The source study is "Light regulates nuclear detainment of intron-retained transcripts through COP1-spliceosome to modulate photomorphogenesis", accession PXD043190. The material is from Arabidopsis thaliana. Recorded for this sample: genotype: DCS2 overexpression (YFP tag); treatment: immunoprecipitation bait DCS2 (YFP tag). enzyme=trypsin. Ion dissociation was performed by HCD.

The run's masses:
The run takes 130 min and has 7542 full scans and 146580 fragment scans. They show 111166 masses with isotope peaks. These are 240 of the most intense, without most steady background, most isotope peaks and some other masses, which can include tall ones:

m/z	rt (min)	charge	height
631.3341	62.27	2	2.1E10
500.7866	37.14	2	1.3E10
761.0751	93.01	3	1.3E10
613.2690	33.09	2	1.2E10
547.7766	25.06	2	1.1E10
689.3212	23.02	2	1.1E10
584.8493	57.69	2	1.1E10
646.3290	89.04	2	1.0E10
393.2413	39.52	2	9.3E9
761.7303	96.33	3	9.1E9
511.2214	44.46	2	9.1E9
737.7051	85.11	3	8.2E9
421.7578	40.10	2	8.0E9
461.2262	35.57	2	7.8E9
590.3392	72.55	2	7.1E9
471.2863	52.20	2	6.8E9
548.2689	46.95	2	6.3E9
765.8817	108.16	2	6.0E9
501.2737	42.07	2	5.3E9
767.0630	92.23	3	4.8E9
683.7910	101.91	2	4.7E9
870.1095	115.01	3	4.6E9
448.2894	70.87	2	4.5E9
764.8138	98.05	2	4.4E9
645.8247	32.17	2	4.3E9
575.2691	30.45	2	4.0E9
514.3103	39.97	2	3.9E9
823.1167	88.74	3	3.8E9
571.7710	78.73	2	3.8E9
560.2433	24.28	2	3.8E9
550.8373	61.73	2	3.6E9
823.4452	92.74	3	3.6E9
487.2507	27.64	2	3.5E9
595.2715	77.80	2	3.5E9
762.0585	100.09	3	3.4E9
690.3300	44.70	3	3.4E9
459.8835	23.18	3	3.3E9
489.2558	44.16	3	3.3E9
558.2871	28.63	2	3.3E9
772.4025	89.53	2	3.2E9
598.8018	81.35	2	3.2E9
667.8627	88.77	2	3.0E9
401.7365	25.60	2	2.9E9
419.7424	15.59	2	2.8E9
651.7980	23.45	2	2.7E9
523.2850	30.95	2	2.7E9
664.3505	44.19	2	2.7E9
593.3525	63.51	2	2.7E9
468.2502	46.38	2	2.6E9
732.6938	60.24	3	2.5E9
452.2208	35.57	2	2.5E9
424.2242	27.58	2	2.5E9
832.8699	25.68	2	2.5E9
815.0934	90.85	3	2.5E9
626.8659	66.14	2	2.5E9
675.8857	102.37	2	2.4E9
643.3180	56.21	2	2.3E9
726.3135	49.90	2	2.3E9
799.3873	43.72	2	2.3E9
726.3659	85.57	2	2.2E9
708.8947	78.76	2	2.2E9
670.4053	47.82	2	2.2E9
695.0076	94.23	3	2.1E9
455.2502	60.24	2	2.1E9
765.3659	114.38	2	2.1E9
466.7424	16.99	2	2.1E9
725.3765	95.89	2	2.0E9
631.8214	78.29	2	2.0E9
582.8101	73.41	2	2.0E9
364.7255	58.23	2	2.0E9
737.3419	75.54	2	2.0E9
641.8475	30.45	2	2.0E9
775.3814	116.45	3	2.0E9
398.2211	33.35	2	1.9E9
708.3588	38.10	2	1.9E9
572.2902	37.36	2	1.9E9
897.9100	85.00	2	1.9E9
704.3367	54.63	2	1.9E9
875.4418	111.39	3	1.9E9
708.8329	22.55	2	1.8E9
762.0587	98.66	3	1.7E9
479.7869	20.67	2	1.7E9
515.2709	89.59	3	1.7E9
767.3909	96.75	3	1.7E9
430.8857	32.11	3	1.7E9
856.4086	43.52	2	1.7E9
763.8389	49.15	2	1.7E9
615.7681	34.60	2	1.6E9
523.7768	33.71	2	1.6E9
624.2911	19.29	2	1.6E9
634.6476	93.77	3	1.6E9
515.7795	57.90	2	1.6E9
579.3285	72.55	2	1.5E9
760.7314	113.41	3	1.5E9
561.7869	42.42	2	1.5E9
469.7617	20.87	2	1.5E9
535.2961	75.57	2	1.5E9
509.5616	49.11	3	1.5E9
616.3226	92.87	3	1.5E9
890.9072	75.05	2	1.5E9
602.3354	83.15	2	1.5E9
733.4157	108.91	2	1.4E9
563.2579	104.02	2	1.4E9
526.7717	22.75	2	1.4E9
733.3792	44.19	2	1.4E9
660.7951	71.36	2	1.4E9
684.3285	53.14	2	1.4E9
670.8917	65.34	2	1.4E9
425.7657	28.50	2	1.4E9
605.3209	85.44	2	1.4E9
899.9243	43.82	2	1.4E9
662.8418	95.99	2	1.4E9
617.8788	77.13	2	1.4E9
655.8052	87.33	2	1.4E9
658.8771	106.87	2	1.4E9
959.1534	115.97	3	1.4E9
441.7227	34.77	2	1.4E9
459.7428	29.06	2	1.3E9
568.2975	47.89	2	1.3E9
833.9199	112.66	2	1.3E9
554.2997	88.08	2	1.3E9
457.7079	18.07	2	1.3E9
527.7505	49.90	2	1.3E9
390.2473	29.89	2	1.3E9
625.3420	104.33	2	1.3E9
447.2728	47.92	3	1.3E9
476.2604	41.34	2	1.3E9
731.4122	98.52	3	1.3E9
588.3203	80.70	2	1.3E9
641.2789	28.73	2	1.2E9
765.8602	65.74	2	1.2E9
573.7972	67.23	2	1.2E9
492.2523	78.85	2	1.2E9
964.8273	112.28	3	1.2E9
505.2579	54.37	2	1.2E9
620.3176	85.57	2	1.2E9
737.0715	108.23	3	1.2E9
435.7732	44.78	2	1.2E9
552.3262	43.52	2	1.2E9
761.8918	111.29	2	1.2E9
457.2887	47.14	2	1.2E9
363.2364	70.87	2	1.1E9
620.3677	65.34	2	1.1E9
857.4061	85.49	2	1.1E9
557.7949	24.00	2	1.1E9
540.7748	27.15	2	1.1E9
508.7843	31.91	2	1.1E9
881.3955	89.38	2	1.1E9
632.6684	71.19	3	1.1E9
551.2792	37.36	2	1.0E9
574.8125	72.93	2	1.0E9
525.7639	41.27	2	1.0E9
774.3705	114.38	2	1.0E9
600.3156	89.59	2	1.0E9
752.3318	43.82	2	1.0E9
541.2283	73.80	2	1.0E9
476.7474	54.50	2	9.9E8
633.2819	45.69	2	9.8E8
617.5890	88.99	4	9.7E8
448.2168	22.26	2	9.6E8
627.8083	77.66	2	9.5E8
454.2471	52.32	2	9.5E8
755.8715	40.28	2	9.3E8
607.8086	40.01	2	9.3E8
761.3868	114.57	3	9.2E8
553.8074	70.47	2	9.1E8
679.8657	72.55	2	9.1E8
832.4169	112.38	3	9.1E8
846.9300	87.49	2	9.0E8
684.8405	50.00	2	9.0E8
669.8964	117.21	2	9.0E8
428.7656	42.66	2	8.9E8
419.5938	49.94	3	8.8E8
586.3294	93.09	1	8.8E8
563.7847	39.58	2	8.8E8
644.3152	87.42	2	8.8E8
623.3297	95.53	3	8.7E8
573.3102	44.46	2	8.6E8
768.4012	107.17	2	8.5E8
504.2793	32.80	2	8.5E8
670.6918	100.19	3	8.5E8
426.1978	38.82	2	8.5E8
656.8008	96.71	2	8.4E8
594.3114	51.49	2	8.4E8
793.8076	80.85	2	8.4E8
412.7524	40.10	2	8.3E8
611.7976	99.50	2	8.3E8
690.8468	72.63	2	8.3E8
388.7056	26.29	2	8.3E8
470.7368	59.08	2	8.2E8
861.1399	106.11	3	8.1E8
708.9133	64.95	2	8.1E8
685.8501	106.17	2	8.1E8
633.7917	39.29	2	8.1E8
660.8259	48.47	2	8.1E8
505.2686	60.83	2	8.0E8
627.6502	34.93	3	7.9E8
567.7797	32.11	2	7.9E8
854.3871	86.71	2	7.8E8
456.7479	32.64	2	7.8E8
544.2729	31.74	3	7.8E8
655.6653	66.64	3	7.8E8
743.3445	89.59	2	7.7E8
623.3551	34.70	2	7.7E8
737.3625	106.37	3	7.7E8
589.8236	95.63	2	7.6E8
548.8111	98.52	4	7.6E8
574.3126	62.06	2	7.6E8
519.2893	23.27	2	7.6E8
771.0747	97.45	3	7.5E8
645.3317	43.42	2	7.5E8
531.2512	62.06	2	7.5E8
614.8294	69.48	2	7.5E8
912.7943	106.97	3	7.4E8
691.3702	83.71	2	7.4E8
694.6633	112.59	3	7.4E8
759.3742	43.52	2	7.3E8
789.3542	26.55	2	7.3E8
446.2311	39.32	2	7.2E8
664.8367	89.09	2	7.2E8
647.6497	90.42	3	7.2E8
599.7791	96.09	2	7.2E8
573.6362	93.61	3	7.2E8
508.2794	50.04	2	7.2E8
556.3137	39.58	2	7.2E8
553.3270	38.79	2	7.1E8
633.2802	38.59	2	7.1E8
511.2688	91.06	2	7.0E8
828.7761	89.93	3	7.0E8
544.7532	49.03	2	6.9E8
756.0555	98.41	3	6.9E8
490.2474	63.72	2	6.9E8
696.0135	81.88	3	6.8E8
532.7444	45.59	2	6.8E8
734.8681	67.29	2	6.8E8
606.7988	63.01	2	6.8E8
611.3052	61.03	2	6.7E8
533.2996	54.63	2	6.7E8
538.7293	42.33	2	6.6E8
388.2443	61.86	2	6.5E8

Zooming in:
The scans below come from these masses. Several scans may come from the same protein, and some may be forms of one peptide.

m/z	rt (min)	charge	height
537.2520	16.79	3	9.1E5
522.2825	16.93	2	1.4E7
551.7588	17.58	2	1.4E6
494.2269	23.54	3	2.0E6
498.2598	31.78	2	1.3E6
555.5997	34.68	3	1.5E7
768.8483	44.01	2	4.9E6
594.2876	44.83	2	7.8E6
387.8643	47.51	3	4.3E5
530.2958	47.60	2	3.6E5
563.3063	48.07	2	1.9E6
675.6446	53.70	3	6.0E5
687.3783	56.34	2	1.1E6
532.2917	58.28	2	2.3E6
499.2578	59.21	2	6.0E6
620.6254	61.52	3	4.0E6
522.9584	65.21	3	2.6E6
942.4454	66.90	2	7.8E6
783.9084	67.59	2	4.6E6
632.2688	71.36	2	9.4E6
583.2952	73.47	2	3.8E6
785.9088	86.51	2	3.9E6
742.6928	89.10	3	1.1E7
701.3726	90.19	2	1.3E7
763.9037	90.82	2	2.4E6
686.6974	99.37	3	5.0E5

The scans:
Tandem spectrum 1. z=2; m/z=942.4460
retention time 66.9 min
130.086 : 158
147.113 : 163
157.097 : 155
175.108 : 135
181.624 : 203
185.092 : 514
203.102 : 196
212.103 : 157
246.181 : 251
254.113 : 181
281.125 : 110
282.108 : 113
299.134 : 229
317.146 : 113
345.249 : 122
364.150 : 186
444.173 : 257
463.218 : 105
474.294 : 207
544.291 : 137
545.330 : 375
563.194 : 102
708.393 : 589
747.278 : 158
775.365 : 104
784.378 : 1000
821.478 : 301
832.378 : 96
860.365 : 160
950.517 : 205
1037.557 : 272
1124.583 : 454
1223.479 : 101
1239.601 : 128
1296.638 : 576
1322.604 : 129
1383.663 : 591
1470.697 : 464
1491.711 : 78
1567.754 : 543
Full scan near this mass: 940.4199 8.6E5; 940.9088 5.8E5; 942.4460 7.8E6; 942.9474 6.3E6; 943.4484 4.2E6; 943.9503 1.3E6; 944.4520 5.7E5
What each peak is: none made
Call: none found

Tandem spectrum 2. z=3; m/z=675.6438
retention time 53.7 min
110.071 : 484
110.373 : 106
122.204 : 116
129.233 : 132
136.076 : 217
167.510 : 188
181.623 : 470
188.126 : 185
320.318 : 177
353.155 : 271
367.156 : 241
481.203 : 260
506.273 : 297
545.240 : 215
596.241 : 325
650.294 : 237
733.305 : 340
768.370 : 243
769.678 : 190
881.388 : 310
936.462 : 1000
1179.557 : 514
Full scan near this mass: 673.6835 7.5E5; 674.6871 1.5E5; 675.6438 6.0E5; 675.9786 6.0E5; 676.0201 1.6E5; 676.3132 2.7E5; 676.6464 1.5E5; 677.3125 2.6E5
What each peak is: y4 (506.273); y6 (768.370); y8 (936.462); y10 (1179.557); b3 (353.155); b5 (596.241); b6 (733.305); b6 2+ (367.156); b8 2+ (481.203); b9 2+ (545.240); immonium H (110.071)
Call: HTNDQHLDQPAFDTVMR
Confidence in the match: firm, 99%
Protein: Guanosine nucleotide diphosphate dissociation inhibitor 2 (GDI2, O24653)

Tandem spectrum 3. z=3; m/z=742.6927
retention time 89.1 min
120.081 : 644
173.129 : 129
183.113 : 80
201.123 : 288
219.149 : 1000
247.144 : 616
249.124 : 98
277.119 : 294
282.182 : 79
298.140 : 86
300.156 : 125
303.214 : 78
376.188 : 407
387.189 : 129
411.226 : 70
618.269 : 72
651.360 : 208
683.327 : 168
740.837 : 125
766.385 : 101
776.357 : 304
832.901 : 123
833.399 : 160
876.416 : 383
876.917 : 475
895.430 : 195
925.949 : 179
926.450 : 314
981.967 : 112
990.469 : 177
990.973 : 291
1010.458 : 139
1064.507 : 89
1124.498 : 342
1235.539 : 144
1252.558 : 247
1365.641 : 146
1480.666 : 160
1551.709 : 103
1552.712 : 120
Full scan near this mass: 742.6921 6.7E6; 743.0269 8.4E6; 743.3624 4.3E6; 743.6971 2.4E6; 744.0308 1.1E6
What each peak is: y2 (303.214); y5 (651.360); y6 (766.385); y7 (895.430); y8 (1010.458); y9 (1124.498); y10 (1252.558); y11 (1365.641); y11 2+ (683.327); y12 (1480.666); y12 2+ (740.837); y13 (1551.709); y13 2+ (776.357); y14 2+ (832.901); y15 2+ (876.416); y16 2+ (925.949); y17 2+ (990.469); b2 (247.144); b3 (376.188); y10-NH3 (1235.539); y10-NH3 2+ (618.269); y17-NH3 2+ (981.967); a2 (219.149); int SL-CO (173.129); int SL-H2O (183.113); int SL (201.123); int FE-CO (249.124); int FE (277.119); int LAD (300.156); int SLAD (387.189); immonium F (120.081); y14 2+ M+1 (833.399); y15 2+ M+1 (876.917); y16 2+ M+1 (926.450); y17 2+ M+1 (990.973); y13 M+1 (1552.712)
Call: VFEVSLADLQNDEDNAYRK
Confidence in the match: firm, 99%
Protein: Small ribosomal subunit protein eS1y (RPS3AB, Q42262)

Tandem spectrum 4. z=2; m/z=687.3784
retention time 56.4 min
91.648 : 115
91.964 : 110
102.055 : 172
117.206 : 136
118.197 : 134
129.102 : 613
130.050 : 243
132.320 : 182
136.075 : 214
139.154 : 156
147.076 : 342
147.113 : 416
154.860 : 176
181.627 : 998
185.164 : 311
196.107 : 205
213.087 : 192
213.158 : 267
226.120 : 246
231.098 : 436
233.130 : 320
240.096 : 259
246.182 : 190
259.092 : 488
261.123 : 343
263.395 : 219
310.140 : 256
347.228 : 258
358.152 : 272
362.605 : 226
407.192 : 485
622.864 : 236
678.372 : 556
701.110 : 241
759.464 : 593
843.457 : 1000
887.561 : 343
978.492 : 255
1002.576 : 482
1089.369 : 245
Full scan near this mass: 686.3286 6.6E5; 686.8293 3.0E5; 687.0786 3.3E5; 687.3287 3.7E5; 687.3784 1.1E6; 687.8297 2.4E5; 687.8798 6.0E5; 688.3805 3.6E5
What each peak is: y1 (147.113); y2 (246.182); y3 (347.228); y7 (759.464); y8 (887.561); y9 (1002.576); y11 2+ (622.864); b2 (259.092); y1-H2O (129.102); a1 (102.055); a2 (231.098); p-H2O 2+ (678.372)
Call: EEIDKAVELTVK
Confidence in the match: firm, 99%
Protein: Cysteine desulfurase, mitochondrial (NIFS1, O49543)

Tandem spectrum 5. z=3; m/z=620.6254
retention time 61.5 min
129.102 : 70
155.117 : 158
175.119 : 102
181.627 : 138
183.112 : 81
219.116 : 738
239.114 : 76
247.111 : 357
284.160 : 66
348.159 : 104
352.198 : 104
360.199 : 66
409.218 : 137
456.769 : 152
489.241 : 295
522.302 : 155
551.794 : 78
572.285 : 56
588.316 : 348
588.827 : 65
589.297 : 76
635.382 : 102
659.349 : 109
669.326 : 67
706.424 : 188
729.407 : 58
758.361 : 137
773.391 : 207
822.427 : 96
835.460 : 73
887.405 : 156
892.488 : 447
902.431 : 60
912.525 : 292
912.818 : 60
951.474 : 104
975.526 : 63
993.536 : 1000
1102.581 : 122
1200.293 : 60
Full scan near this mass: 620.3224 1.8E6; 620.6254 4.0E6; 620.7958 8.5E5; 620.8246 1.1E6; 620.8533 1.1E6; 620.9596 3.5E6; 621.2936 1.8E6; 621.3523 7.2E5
What each peak is: y1 (175.119); y3 (360.199); y4 (489.241); y5 (588.316); y6 (659.349); y7 (773.391); y8 (902.431); b2 (239.114); b3 (352.198); b5 (572.285); b6 (758.361); b7 (887.405)
Call: THLYGWEAENAVENAR
Confidence in the match: firm, 99%
Protein: Cysteine desulfurase, mitochondrial (NIFS1, O49543)

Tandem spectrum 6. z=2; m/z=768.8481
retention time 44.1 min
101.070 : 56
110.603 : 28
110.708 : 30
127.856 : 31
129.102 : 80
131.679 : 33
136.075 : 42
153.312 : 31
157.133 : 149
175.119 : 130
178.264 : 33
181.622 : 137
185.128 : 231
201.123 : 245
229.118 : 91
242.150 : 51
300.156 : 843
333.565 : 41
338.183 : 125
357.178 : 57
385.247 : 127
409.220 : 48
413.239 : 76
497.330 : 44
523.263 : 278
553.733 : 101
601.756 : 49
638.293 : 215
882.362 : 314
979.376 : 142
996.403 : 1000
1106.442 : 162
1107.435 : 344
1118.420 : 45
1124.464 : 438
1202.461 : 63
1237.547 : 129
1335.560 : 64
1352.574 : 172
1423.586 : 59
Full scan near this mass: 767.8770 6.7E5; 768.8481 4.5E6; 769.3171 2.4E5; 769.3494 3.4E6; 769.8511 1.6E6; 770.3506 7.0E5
What each peak is: y1 (175.119); y2 (338.183); y3 (409.220); y4 (523.263); y5 (638.293); y7 (882.362); y8 (996.403); y9 (1124.464); y10 (1237.547); y11 (1352.574); b2 (185.128); b3 (300.156); b4 (413.239); y8-NH3 (979.376); y9-H2O (1106.442); y9-NH3 (1107.435); y9-H2O 2+ (553.733); a2 (157.133); a4 (385.247); int DL-CO (201.123); int DL (229.118); int LQ (242.150); int DLQ (357.178); immonium Q (101.070); immonium Y (136.075)
Call: LADLQNDEDNAYR
Confidence in the match: firm, 99%
Protein: Small ribosomal subunit protein eS1y (RPS3AB, Q42262)

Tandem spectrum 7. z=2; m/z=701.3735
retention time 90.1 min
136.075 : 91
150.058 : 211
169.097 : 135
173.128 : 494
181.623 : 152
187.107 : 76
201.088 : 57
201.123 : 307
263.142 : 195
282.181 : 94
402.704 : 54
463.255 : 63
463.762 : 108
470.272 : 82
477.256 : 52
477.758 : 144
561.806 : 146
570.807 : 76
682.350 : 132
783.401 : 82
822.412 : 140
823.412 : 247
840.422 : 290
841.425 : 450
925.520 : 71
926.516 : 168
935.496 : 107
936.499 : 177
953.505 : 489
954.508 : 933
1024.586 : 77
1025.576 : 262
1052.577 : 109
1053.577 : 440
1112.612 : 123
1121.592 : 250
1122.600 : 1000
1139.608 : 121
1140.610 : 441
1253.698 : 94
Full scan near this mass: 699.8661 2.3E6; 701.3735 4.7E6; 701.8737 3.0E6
What each peak is: y1 (150.058); y2 (263.142); b2 (201.088); b4 (470.272); b6 (682.350); b7 (783.401); b8 (840.422); b9 (953.505); b9 2+ (477.256); b10 (1052.577); b11 (1139.608); b8-H2O (822.412); b9-H2O (935.496); b11-H2O (1121.592); a10 (1024.586)
Call: EAIRPDTGLVSIM
Confidence in the match: firm, 99%
Protein: Cysteine desulfurase, mitochondrial (NIFS1, O49543)

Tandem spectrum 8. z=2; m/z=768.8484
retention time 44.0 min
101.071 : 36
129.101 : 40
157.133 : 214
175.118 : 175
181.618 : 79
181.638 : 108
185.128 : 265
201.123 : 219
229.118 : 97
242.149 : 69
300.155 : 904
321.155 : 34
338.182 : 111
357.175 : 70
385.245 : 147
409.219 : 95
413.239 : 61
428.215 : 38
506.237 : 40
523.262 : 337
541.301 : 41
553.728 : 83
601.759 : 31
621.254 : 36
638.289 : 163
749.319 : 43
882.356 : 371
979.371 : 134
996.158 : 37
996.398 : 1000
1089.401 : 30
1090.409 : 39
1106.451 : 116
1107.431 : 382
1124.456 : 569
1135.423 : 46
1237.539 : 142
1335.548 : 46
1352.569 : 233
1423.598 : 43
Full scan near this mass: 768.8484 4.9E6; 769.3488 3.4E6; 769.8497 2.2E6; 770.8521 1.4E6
Same precursor as scan 6 and at about the same time. Shared peaks include that scan's y3, y4, y5, y7, y8, y9, y10 and y11.
What each peak is: y1 (175.118); y2 (338.182); y3 (409.219); y4 (523.262); y5 (638.289); y7 (882.356); y8 (996.398); y9 (1124.456); y10 (1237.539); y11 (1352.569); y12 (1423.598); b2 (185.128); b3 (300.155); b4 (413.239); b5 (541.301); y2-NH3 (321.155); y4-NH3 (506.237); y5-NH3 (621.254); y6-H2O (749.319); y8-NH3 (979.371); y9-H2O (1106.451); y9-NH3 (1107.431); y9-H2O 2+ (553.728); y11-NH3 (1335.548); a2 (157.133); a4 (385.245); int DL-CO (201.123); int DL (229.118); int LQ (242.149); int DLQ (357.175); int ADLQ (428.215); immonium Q (101.071)
Call: LADLQNDEDNAYR
Confidence in the match: firm, 99%
Protein: Small ribosomal subunit protein eS1y (RPS3AB, Q42262)

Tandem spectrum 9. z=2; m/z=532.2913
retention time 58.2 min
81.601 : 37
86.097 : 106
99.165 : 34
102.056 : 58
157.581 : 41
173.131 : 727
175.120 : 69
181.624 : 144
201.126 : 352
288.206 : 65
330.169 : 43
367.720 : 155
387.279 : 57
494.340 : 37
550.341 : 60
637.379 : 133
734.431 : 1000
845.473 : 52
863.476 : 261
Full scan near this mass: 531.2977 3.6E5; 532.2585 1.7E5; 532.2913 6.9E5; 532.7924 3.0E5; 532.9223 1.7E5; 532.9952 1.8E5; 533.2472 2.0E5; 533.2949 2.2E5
What each peak is: y1 (175.120); y2 (288.206); y3 (387.279); y4 (550.341); y5 (637.379); y6 (734.431); y6 2+ (367.720); y7 (863.476); b2 (201.126); b3 (330.169); y7-H2O (845.473); a2 (173.131); immonium L/I (86.097); immonium E (102.056)
Call: SLEPSYVLR
Confidence in the match: firm, 99%
Protein: Cysteine desulfurase, mitochondrial (NIFS1, O49543)

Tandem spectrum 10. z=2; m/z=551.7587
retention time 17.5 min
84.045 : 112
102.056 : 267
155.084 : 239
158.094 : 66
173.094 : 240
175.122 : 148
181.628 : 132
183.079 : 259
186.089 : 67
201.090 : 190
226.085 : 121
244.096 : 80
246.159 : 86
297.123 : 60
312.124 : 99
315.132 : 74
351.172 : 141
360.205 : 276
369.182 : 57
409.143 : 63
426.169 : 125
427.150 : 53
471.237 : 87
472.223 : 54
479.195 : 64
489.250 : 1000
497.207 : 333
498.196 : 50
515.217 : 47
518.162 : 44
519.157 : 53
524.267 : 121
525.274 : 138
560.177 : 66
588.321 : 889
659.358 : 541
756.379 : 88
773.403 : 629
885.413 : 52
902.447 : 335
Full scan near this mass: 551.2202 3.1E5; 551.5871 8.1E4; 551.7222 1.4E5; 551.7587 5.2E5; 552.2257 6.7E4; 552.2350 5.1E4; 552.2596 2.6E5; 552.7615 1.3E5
Relative to scan 5, the neutral mass is about 757.35 Da lighter. Recurring here: that scan's y1, y3, y4, y5, y6, y7 and y8.
What each peak is: y1 (175.122); y2 (246.159); y3 (360.205); y4 (489.250); y5 (588.321); y6 (659.358); y7 (773.403); y8 (902.447); b2 (201.090); b5 (515.217); y1-NH3 (158.094); y4-H2O (471.237); y4-NH3 (472.223); y7-NH3 (756.379); y8-NH3 (885.413); b2-H2O (183.079); b3-H2O (312.124); b4-H2O (426.169); b4-NH3 (427.150); b5-H2O (497.207); b5-NH3 (498.196); a1 (102.056); a2 (173.094); int NA (186.089); int EN-H2O (226.085); int EN (244.096); immonium E-H2O (84.045)
Call: EAENAVENAR
Confidence in the match: firm, 99%
Protein: Cysteine desulfurase, mitochondrial (NIFS1, O49543)

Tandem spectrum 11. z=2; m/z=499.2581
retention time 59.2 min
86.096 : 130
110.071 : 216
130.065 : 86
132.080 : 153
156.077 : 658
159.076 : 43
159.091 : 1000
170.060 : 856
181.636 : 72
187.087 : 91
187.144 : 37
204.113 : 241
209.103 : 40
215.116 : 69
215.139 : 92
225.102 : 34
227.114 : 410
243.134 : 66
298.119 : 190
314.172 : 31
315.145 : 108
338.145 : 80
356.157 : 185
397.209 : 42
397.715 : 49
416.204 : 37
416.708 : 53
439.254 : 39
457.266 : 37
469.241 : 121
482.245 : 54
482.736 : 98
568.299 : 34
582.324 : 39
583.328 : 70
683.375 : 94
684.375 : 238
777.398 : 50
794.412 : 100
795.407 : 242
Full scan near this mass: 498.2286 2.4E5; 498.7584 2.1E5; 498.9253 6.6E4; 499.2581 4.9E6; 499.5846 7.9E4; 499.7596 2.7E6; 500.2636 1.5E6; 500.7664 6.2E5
What each peak is: y1 (156.077); y2 (227.114); y3 (356.157); y4 (469.241); y5 (582.324); y6 (683.375); b2 (315.145); y2-H2O (209.103); y3-H2O (338.145); y7-H2O 2+ (397.209); b2-NH3 (298.119); int TL-CO (187.144); int TL (215.139); int IE (243.134); int IEA (314.172); int TLIE (457.266); immonium L/I (86.096); immonium H (110.071); immonium W (159.091)
Call: WQTLIEAH
Confidence in the match: firm, 99%
Protein: Small ribosomal subunit protein eS1y (RPS3AB, Q42262) (or a close relative)

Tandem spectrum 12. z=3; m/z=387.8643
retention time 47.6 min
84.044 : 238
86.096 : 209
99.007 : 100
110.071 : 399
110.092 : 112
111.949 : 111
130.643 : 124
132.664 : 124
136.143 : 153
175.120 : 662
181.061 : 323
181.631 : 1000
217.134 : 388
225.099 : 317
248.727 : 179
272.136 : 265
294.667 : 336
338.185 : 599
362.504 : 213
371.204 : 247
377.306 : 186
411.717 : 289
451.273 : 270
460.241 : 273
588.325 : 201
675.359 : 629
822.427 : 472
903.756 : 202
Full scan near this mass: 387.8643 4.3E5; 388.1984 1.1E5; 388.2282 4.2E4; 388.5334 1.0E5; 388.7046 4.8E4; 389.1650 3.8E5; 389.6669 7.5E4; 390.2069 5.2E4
What each peak is: y1 (175.120); y2 (338.185); y3 (451.273); y4 (588.325); y4 2+ (294.667); y5 (675.359); y6 (822.427); y6 2+ (411.717); y7 2+ (460.241); b2-H2O (225.099); immonium Q-NH3 (84.044); immonium L/I (86.096); immonium H (110.071)
Call: QNPFSHLYR
Confidence in the match: firm, 99%
Protein: Arabinosyltransferase RRA3 (RRA3, Q9LN62)

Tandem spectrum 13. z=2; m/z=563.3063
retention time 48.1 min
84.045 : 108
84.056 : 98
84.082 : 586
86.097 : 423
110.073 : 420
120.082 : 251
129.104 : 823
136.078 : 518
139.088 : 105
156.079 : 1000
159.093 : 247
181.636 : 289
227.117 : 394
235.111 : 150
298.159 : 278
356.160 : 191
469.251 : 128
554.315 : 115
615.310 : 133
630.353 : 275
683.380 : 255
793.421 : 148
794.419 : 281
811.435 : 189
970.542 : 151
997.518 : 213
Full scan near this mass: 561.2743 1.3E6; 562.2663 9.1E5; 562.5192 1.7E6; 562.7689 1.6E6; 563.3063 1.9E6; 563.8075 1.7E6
Relative to scan 11, the neutral mass is about 128.10 Da heavier. Recurring here: that scan's y1, y2, y3, y4 and y6.
What each peak is: y1 (156.079); y2 (227.117); y3 (356.160); y4 (469.251); y6 (683.380); y7 (811.435); y8 (997.518); b8 (970.542); y7-H2O (793.421); y7-NH3 (794.419); b2-NH3 (298.159); p-H2O 2+ (554.315); immonium E-H2O (84.045); immonium K-NH3 (84.082); immonium L/I (86.097); immonium H (110.073); immonium W (159.093)
Call: KWQTLIEAH
Confidence in the match: firm, 99%
Protein: Small ribosomal subunit protein eS1y (RPS3AB, Q42262) (or a close relative)

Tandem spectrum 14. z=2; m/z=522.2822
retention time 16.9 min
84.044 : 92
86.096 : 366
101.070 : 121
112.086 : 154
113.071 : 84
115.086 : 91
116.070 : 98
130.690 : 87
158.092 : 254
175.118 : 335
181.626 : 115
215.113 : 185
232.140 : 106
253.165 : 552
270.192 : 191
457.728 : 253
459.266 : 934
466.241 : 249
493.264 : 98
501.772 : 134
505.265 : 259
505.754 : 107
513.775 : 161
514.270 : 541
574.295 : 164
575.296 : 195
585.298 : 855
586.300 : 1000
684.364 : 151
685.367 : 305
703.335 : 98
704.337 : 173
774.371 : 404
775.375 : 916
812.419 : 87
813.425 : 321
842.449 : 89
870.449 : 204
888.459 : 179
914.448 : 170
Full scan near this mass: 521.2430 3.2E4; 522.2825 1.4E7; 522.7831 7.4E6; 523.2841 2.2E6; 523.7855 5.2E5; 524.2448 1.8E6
What each peak is: y1 (175.118); y2 (232.140); y4 (459.266); y5 (574.295); y6 (703.335); y7 (774.371); b2 (270.192); b5 (585.298); b6 (684.364); b7 (812.419); y1-NH3 (158.092); y2-NH3 (215.113); b2-NH3 (253.165); immonium E-H2O (84.044); immonium L/I (86.096); immonium Q (101.070); immonium R-NH3 (112.086)
Call: LRAEDVQGR
Confidence in the match: firm, 99%
Protein: Small ribosomal subunit protein eS1y (RPS3AB, Q42262) (or a close relative)

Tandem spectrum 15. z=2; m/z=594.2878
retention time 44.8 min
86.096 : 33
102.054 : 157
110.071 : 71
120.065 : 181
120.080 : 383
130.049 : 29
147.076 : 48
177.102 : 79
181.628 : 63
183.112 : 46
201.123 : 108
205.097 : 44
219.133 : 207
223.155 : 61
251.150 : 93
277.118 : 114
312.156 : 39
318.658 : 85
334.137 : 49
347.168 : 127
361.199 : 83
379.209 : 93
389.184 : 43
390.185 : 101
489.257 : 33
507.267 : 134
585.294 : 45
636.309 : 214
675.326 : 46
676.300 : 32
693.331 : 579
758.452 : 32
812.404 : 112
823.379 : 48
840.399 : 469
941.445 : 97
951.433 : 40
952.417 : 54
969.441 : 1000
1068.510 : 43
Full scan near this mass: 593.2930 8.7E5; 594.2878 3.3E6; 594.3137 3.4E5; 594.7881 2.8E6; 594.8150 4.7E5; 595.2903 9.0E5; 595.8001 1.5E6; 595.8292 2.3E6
What each peak is: y1 (120.065); y2 (219.133); b2 (251.150); b3 (379.209); b4 (507.267); b5 (636.309); b5 2+ (318.658); b6 (693.331); b6 2+ (347.168); b7 (840.399); b8 (969.441); b9 (1068.510); y1-H2O (102.054); y2-H2O (201.123); b3-H2O (361.199); b4-H2O (489.257); b6-H2O (675.326); b6-NH3 (676.300); b7-NH3 (823.379); b8-H2O (951.433); b8-NH3 (952.417); a2 (223.155); a7 (812.404); a8 (941.445); int GF-CO (177.102); int GF (205.097); int FE (277.118); int EGF (334.137); immonium L/I (86.096); immonium H (110.071); immonium F (120.080)
Call: HLQQEGFEVT
Confidence in the match: firm, 99%
Protein: Cysteine desulfurase, mitochondrial (NIFS1, O49543)

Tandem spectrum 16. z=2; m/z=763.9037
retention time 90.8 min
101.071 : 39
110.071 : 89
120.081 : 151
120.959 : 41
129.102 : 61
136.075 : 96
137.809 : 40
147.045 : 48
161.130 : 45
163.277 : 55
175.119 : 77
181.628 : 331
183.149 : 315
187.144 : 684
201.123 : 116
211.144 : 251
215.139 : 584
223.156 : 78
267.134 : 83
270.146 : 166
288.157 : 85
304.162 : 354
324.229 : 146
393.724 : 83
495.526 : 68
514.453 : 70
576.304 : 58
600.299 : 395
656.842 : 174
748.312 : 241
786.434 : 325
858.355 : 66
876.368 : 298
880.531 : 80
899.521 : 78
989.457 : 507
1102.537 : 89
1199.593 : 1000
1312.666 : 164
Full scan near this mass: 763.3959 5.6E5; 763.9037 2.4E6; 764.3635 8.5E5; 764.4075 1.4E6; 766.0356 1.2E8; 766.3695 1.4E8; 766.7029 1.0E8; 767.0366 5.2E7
What each peak is: y1 (175.119); y2 (304.162); y6 (748.312); y7 (876.368); y8 (989.457); y9 (1102.537); y10 (1199.593); y10 2+ (600.299); y11 (1312.666); y11 2+ (656.842); b2 (215.139); y7-H2O (858.355); a2 (187.144); int LP-CO (183.149); int LP (211.144); int ILP (324.229); immonium Q (101.071)
Call: TILPILQAEEDER
Confidence in the match: firm, 99%
Protein: NADH dehydrogenase [ubiquinone] 1 alpha subcomplex subunit 13-A (MEE4, Q8RWA7)

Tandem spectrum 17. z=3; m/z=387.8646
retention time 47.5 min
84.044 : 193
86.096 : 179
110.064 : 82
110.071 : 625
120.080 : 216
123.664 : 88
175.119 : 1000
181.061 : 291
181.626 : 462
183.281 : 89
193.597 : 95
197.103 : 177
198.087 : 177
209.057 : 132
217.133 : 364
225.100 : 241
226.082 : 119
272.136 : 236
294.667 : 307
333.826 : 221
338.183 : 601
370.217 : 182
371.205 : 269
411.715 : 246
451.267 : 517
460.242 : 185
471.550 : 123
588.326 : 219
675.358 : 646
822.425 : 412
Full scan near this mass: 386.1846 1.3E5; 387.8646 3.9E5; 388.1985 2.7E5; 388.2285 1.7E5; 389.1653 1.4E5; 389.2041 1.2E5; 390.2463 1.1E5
The same precursor as scan 12 and at about the same time. Recurring here: scan 12's y2, y3, y4, y4 2+, y5, y6, y6 2+ and y7 2+.
What each peak is: y1 (175.119); y2 (338.183); y3 (451.267); y4 (588.326); y4 2+ (294.667); y5 (675.358); y6 (822.425); y6 2+ (411.715); y7 2+ (460.242); b2-H2O (225.100); b2-NH3 (226.082); immonium Q-NH3 (84.044); immonium L/I (86.096); immonium H (110.071); immonium F (120.080)
Call: QNPFSHLYR
Confidence in the match: firm, 99%
Protein: Arabinosyltransferase RRA3 (RRA3, Q9LN62)

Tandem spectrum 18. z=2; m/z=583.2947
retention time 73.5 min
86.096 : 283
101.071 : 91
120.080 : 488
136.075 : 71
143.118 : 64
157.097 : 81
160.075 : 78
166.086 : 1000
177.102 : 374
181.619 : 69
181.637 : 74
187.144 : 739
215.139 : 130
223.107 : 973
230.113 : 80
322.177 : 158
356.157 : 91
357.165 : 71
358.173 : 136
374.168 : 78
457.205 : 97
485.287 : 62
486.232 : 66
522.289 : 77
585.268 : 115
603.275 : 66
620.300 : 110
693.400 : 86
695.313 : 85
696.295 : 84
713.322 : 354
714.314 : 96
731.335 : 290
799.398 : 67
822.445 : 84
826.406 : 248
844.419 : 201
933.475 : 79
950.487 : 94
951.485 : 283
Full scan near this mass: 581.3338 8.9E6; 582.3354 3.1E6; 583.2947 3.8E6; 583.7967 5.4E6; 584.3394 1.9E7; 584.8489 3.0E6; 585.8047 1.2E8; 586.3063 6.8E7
What each peak is: y1 (166.086); y2 (223.107); y3 (322.177); b5 (374.168); b7 (603.275); b8 (731.335); b9 (844.419); b5-H2O (356.157); b6-H2O (457.205); b7-H2O (585.268); b8-H2O (713.322); b8-NH3 (714.314); b9-H2O (826.406); int VG (157.097); int TQ (230.113); int TQQ (358.173); immonium L/I (86.096); immonium Q (101.071); immonium F (120.080)
Call: SGTGATQQIVGF
Confidence in the match: firm, 99%
Protein: Cysteine desulfurase, mitochondrial (NIFS1, O49543)

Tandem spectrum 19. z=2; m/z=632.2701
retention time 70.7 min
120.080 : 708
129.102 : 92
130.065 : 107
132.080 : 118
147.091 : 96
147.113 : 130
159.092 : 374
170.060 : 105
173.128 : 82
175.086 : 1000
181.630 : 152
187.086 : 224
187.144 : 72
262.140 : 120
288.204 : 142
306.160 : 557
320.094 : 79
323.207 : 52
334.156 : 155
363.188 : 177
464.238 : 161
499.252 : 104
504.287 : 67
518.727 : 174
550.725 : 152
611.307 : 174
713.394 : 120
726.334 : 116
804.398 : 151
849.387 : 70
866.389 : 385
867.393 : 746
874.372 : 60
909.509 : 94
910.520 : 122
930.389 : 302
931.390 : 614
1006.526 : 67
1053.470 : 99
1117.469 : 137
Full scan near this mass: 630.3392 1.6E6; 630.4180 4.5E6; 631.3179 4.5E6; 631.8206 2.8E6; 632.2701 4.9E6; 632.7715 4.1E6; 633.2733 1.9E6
What each peak is: y1 (147.113); y2 (262.140); y3 (363.188); y4 (464.238); y5 (611.307); y5 2+ (306.160); y6 (726.334); y8 (930.389); b2 (334.156); y1-H2O (129.102); y8-CH4SO (866.389); int GM[+15.9949]D (320.094); immonium F (120.080); immonium W (159.092)
Call: FWGM[+15.9949]DFTTDK
Confidence in the match: firm, 99%
Protein: Small ribosomal subunit protein eS1y (RPS3AB, Q42262) (or a close relative)

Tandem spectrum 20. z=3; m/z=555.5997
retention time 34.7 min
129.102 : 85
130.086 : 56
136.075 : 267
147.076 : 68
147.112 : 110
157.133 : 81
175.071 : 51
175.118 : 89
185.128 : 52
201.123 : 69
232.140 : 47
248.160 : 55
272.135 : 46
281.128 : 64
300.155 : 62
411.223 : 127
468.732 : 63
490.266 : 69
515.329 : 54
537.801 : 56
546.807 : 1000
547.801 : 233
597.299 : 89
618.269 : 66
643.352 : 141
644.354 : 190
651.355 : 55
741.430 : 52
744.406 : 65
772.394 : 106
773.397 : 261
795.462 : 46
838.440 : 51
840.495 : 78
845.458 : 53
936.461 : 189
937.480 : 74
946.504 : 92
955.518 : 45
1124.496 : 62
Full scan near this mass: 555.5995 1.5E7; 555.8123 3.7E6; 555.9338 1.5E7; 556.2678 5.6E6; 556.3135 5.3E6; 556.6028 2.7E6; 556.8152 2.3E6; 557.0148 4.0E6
Against scan 8, this peptide measures about 128.10 Da heavier. Recurring here: scan 8's b2 and b3. Moved by the same mass: that scan's y4 to 651.355 (y5 here), y8 to 1124.496 (y9 here).
What each peak is: y1 (147.112); y5 (651.355); y9 (1124.496); b2 (185.128); b3 (300.155); y1-H2O (129.102); y1-NH3 (130.086); y10-NH3 2+ (618.269); a2 (157.133); immonium Y (136.075)
Call: LADLQNDEDNAYRK
Confidence in the match: good, 85%
Protein: Small ribosomal subunit protein eS1y (RPS3AB, Q42262)

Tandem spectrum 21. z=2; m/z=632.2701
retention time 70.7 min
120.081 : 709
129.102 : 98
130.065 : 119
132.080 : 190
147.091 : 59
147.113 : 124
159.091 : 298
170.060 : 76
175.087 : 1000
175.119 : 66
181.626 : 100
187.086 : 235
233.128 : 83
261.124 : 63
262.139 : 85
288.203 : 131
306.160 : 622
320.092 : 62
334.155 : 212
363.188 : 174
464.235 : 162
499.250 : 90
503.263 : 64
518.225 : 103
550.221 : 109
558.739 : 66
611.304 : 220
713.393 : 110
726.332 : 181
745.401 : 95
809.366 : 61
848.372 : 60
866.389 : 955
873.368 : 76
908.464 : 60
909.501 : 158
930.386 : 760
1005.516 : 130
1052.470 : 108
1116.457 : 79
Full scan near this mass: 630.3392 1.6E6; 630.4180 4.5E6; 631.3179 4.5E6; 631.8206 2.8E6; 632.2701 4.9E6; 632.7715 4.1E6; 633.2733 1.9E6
Same precursor as scan 19 and at about the same time. The peaks in common include scan 19's y1, y2, y3, y4, y5, y5 2+, y6 and y8.
What each peak is: y1 (147.113); y2 (262.139); y3 (363.188); y4 (464.235); y5 (611.304); y5 2+ (306.160); y6 (726.332); y7 (873.368); y8 (930.386); y9 (1116.457); y9 2+ (558.739); b2 (334.155); y1-H2O (129.102); y7-CH4SO (809.366); y8-CH4SO (866.389); y9-CH4SO (1052.470); y9-NH3 2+ (550.221); int GM[+15.9949]D (320.092); immonium F (120.081); immonium W (159.091)
Call: FWGM[+15.9949]DFTTDK
Confidence in the match: firm, 99%
Protein: Small ribosomal subunit protein eS1y (RPS3AB, Q42262) (or a close relative)

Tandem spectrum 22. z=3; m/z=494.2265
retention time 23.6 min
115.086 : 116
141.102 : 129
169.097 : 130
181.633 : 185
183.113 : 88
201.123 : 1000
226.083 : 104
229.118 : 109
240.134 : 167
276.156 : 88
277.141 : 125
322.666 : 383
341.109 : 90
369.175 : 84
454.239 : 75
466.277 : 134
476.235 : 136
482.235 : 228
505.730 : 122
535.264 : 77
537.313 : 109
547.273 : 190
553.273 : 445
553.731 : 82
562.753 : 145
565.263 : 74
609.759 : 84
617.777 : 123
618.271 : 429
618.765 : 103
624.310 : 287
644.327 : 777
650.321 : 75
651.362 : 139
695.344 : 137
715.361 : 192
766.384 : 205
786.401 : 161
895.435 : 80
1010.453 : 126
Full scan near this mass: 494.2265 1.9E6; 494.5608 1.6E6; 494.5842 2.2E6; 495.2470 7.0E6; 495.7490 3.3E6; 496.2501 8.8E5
Relative to scan 3, this peptide measures about 745.40 Da lighter. The peaks in common include that scan's y5, y6, y7 and y8.
What each peak is: y3 (466.277); y4 (537.313); y5 (651.362); y6 (766.384); y7 (895.435); y8 (1010.453); y8 2+ (505.730); y9 2+ (562.753); b2 (229.118); y10-H2O 2+ (617.777); y10-NH3 2+ (618.271); a2 (201.123)
Call: DLQNDEDNAYRK
Confidence in the match: firm, 99%
Protein: Small ribosomal subunit protein eS1y (RPS3AB, Q42262)

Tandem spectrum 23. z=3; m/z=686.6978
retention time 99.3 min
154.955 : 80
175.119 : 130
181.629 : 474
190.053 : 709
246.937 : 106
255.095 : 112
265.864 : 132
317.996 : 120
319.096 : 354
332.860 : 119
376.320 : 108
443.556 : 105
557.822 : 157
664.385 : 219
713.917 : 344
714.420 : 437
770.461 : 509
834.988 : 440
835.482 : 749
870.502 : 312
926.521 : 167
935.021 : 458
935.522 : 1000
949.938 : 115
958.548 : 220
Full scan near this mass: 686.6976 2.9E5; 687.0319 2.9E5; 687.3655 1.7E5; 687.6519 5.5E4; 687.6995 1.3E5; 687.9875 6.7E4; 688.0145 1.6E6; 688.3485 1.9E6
What each peak is: y1 (175.119); y8 (958.548); y9 2+ (557.822); y11 2+ (664.385); y12 2+ (713.917); y13 2+ (770.461); y14 2+ (834.988); y15 2+ (870.502); y16 2+ (935.021); b1 (190.053); b2 (319.096); y12 2+ M+1 (714.420); y14 2+ M+1 (835.482); y16 2+ M+1 (935.522)
Call: [+42.0106]-M[+15.9949]EAEIVNVRPQLGFIQR
Confidence in the match: firm, 99%
Protein: Ethylene-insensitive protein 2 (EIN2, Q9S814)

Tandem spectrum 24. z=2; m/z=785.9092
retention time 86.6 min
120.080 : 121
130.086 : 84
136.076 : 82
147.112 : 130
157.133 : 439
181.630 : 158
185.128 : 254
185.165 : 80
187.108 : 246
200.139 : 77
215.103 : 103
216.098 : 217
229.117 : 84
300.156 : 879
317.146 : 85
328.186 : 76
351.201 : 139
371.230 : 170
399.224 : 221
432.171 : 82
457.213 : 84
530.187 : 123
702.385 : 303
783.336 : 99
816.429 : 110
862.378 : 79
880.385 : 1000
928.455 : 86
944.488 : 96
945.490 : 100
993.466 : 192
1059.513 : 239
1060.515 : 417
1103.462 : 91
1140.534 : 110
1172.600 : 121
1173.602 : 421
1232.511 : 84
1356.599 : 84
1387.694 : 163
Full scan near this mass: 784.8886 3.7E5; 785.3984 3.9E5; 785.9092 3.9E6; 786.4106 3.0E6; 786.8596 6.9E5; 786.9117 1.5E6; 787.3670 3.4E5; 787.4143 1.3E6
What each peak is: y1 (147.112); y6 (702.385); y7 (816.429); y8 (944.488); y9 (1059.513); y10 (1172.600); b2 (185.128); b3 (300.156); b4 (399.224); y1-NH3 (130.086); a2 (157.133); a4 (371.230); int IDV (328.186); int PDML (457.213); y8 M+1 (945.490)
Call: AIDVIDQNPDMLVK
Confidence in the match: firm, 99%
Protein: Long chain base biosynthesis protein 1 (LCB1, Q94IB8)

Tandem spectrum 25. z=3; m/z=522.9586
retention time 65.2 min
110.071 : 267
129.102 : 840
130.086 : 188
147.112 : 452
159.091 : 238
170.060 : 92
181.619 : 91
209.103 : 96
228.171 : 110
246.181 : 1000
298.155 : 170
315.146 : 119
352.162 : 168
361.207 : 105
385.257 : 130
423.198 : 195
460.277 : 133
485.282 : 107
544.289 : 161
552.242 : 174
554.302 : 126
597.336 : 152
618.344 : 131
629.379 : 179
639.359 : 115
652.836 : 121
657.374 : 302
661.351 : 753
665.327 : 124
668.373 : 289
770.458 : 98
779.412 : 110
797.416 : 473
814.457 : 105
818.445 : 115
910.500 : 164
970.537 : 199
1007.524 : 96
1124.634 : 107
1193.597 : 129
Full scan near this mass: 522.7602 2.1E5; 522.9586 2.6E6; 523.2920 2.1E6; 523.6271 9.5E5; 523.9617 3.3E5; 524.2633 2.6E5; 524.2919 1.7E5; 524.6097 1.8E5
Compared with scan 13, the neutral mass is about 441.26 Da heavier. Shared peaks include that scan's b8. Shifted by that mass: scan 13's y1 to 597.336 (y5 here), y2 to 668.373 (y6 here), y3 to 797.416 (y7 here), y4 to 910.500 (y8 here), y6 to 1124.634 (y10 here).
What each peak is: y1 (147.112); y2 (246.181); y3 (361.207); y4 (460.277); y5 (597.336); y6 (668.373); y7 (797.416); y8 (910.500); y10 (1124.634); b4 (544.289); b5 (657.374); b6 (770.458); b8 (970.537); b9 2+ (554.302); b11 2+ (661.351); y1-H2O (129.102); y1-NH3 (130.086); y2-H2O (228.171); y7-H2O (779.412); b2-NH3 (298.155); b5-H2O (639.359); b11-NH3 2+ (652.836); a5 (629.379); int AH (209.103); int WQ (315.146); int HVD (352.162); int AHVD (423.198); immonium H (110.071); immonium W (159.091)
Call: KWQTLIEAHVDVK
Confidence in the match: firm, 99%
Protein: Small ribosomal subunit protein eS1y (RPS3AB, Q42262) (or a close relative)

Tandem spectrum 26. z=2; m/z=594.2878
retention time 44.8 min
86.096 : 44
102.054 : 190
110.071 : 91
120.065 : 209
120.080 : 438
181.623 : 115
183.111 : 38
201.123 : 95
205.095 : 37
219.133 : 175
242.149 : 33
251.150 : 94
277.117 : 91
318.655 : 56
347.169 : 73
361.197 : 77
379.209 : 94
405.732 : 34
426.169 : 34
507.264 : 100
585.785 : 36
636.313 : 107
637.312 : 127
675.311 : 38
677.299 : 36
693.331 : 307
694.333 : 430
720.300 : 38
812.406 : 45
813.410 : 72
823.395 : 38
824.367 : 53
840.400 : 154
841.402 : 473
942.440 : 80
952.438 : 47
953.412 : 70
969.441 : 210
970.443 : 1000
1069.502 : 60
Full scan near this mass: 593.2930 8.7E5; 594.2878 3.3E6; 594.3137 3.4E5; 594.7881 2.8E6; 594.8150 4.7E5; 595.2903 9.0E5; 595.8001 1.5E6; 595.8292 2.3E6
Same precursor as scan 15 and at about the same time. Recurring here: scan 15's b5, b5 2+, b6, b6 2+, b7, b8, y1 and y2.
What each peak is: y1 (120.065); y2 (219.133); b2 (251.150); b3 (379.209); b4 (507.264); b5 (636.313); b5 2+ (318.655); b6 (693.331); b6 2+ (347.169); b7 (840.400); b8 (969.441); y1-H2O (102.054); y2-H2O (201.123); b3-H2O (361.197); a7 (812.406); int GF (205.095); int LQ (242.149); int FE (277.117); immonium L/I (86.096); immonium H (110.071); immonium F (120.080)
Call: HLQQEGFEVT
Confidence in the match: firm, 99%
Protein: Cysteine desulfurase, mitochondrial (NIFS1, O49543)

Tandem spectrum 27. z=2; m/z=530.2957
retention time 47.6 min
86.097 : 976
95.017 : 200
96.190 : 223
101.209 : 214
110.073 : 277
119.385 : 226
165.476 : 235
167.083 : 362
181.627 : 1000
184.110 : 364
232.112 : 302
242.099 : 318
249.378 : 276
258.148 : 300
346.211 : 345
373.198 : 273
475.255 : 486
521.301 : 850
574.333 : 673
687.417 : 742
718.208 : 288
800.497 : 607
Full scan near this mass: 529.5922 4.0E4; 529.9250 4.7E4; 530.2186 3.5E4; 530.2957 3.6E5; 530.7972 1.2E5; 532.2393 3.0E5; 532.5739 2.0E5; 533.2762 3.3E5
What each peak is: y3 (346.211); y4 (475.255); y5 (574.333); y6 (687.417); y7 (800.497); b3 (373.198); y2-NH3 (258.148); b2-H2O (242.099); a2 (232.112); p-H2O 2+ (521.301); immonium L/I (86.097)
Call: QMLLVEAQK
Confidence in the match: good, 85%
Protein: Uncharacterized protein At5g48480 (At5g48480, Q9LV66)

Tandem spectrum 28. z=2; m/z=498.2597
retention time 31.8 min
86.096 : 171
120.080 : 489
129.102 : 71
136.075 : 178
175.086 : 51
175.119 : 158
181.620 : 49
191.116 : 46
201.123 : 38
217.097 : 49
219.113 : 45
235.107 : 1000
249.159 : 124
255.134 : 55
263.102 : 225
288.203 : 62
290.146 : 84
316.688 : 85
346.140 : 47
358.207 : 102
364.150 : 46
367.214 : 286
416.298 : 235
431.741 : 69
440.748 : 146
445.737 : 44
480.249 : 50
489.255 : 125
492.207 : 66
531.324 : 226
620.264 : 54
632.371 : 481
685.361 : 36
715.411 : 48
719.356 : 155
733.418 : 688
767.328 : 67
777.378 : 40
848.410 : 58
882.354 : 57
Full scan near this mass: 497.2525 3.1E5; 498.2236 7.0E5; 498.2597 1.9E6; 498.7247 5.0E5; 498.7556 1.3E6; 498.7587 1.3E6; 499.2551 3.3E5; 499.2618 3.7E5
What each peak is: y1 (175.119); y2 (288.203); y3 (416.298); y4 (531.324); y5 (632.371); y5 2+ (316.688); y6 (733.418); y6 2+ (367.214); y7 2+ (440.748); b2 (263.102); b3 (364.150); y6-H2O (715.411); y6-H2O 2+ (358.207); y7-H2O 2+ (431.741); b3-H2O (346.140); a2 (235.107); p-H2O 2+ (489.255); immonium L/I (86.096); immonium F (120.080)
Call: DFTTDKLR
Confidence in the match: firm, 99%
Protein: Small ribosomal subunit protein eS1y (RPS3AB, Q42262) (or a close relative)

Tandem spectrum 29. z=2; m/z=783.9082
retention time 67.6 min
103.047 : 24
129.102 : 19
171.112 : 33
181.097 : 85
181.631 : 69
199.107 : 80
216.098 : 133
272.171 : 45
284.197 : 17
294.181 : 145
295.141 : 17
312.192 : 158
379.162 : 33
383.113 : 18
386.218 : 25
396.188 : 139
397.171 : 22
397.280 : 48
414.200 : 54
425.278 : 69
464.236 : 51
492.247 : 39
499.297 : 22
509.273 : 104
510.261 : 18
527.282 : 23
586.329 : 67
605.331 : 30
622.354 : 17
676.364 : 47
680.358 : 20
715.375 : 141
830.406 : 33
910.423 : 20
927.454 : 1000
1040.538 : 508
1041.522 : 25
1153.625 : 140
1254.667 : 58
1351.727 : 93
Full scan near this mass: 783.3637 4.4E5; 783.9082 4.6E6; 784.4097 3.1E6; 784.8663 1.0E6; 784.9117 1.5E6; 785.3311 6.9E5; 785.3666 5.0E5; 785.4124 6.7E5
What each peak is: y2 (272.171); y3 (386.218); y4 (499.297); y5 (586.329); y6 (715.375); y7 (830.406); y8 (927.454); y8 2+ (464.236); y9 (1040.538); y10 (1153.625); y11 (1254.667); y12 (1351.727); y12 2+ (676.364); b2 (216.098); b4 (414.200); b5 (527.282); y8-NH3 (910.423); b3-H2O (295.141); b4-H2O (396.188); b4-NH3 (397.171); b5-H2O (509.273); b5-NH3 (510.261); b6-H2O (622.354); int PT-CO (171.112); int PT-H2O (181.097); int PT (199.107); int PTI-H2O (294.181); int PTI (312.192); int PTIL (425.278)
Call: TNPTILPDESINPR
Confidence in the match: firm, 99%
Protein: Arabinosyltransferase RRA3 (RRA3, Q9LN62)

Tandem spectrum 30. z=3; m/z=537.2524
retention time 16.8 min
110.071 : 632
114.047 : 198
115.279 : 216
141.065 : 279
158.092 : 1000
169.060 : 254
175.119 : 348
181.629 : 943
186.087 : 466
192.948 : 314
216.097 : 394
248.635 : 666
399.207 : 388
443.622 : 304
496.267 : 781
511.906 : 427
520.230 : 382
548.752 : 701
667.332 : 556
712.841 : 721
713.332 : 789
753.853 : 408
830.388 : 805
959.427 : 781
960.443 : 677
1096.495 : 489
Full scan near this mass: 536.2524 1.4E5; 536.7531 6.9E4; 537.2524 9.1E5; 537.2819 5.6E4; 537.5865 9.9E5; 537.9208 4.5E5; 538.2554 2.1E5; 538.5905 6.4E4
What each peak is: y1 (175.119); y3 (399.207); y4 (496.267); y4 2+ (248.635); y6 (667.332); y7 (830.388); y8 (959.427); y9 (1096.495); y9 2+ (548.752); y12 2+ (712.841); b2 (186.087); b2-NH3 (169.060); a2 (158.092); int SQ (216.097); immonium H (110.071)
Call: NASQIHEYGNPHSR
Confidence in the match: firm, 99%
Protein: Cysteine desulfurase, mitochondrial (NIFS1, O49543)

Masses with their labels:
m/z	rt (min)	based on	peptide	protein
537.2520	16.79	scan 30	NASQIHEYGNPHSR	NIFS1
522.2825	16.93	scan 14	LRAEDVQGR	RPS3AB (or a close relative)
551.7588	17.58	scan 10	EAENAVENAR	NIFS1
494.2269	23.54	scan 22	DLQNDEDNAYRK	RPS3AB
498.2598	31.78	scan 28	DFTTDKLR	RPS3AB (or a close relative)
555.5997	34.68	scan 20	LADLQNDEDNAYRK	RPS3AB
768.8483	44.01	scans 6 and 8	LADLQNDEDNAYR	RPS3AB
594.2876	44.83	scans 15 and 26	HLQQEGFEVT	NIFS1
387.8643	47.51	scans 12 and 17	QNPFSHLYR	RRA3
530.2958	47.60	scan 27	QMLLVEAQK	At5g48480
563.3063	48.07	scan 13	KWQTLIEAH	RPS3AB (or a close relative)
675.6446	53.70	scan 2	HTNDQHLDQPAFDTVMR	GDI2
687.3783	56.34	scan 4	EEIDKAVELTVK	NIFS1
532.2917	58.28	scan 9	SLEPSYVLR	NIFS1
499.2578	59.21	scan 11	WQTLIEAH	RPS3AB (or a close relative)
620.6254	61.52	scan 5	THLYGWEAENAVENAR	NIFS1
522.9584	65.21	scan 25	KWQTLIEAHVDVK	RPS3AB (or a close relative)
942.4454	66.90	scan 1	no label	-
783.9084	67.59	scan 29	TNPTILPDESINPR	RRA3
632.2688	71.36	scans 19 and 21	FWGM[+15.9949]DFTTDK	RPS3AB (or a close relative)
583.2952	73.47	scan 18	SGTGATQQIVGF	NIFS1
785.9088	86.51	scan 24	AIDVIDQNPDMLVK	LCB1
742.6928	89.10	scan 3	VFEVSLADLQNDEDNAYRK	RPS3AB
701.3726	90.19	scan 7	EAIRPDTGLVSIM	NIFS1
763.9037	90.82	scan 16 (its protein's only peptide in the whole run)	TILPILQAEEDER	MEE4 (rests on one peptide)
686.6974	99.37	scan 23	[+42.0106]-M[+15.9949]EAEIVNVRPQLGFIQR	EIN2

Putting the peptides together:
- Scans 3, 6, 8, 11, 13, 14, 19, 20, 21, 22, 25 and 28: 10 peptides of Small ribosomal subunit protein eS1y (RPS3AB, Q42262). These scans cover residues 65-83, 86-94, 100-111 and 116-128 of its 262 residues. 6 of the peptides could also come from a close relative.
- Scans 4, 5, 7, 9, 10, 15, 18, 26 and 30: 8 peptides of Cysteine desulfurase, mitochondrial (NIFS1, O49543). These scans cover residues 74-103, 161-170, 187-199, 289-300, 381-389 and 413-424 of its 453 residues.
- Scans 12, 17 and 29: 2 peptides of Arabinosyltransferase RRA3 (RRA3, Q9LN62). These scans cover residues 131-144 and 256-264 of its 428 residues.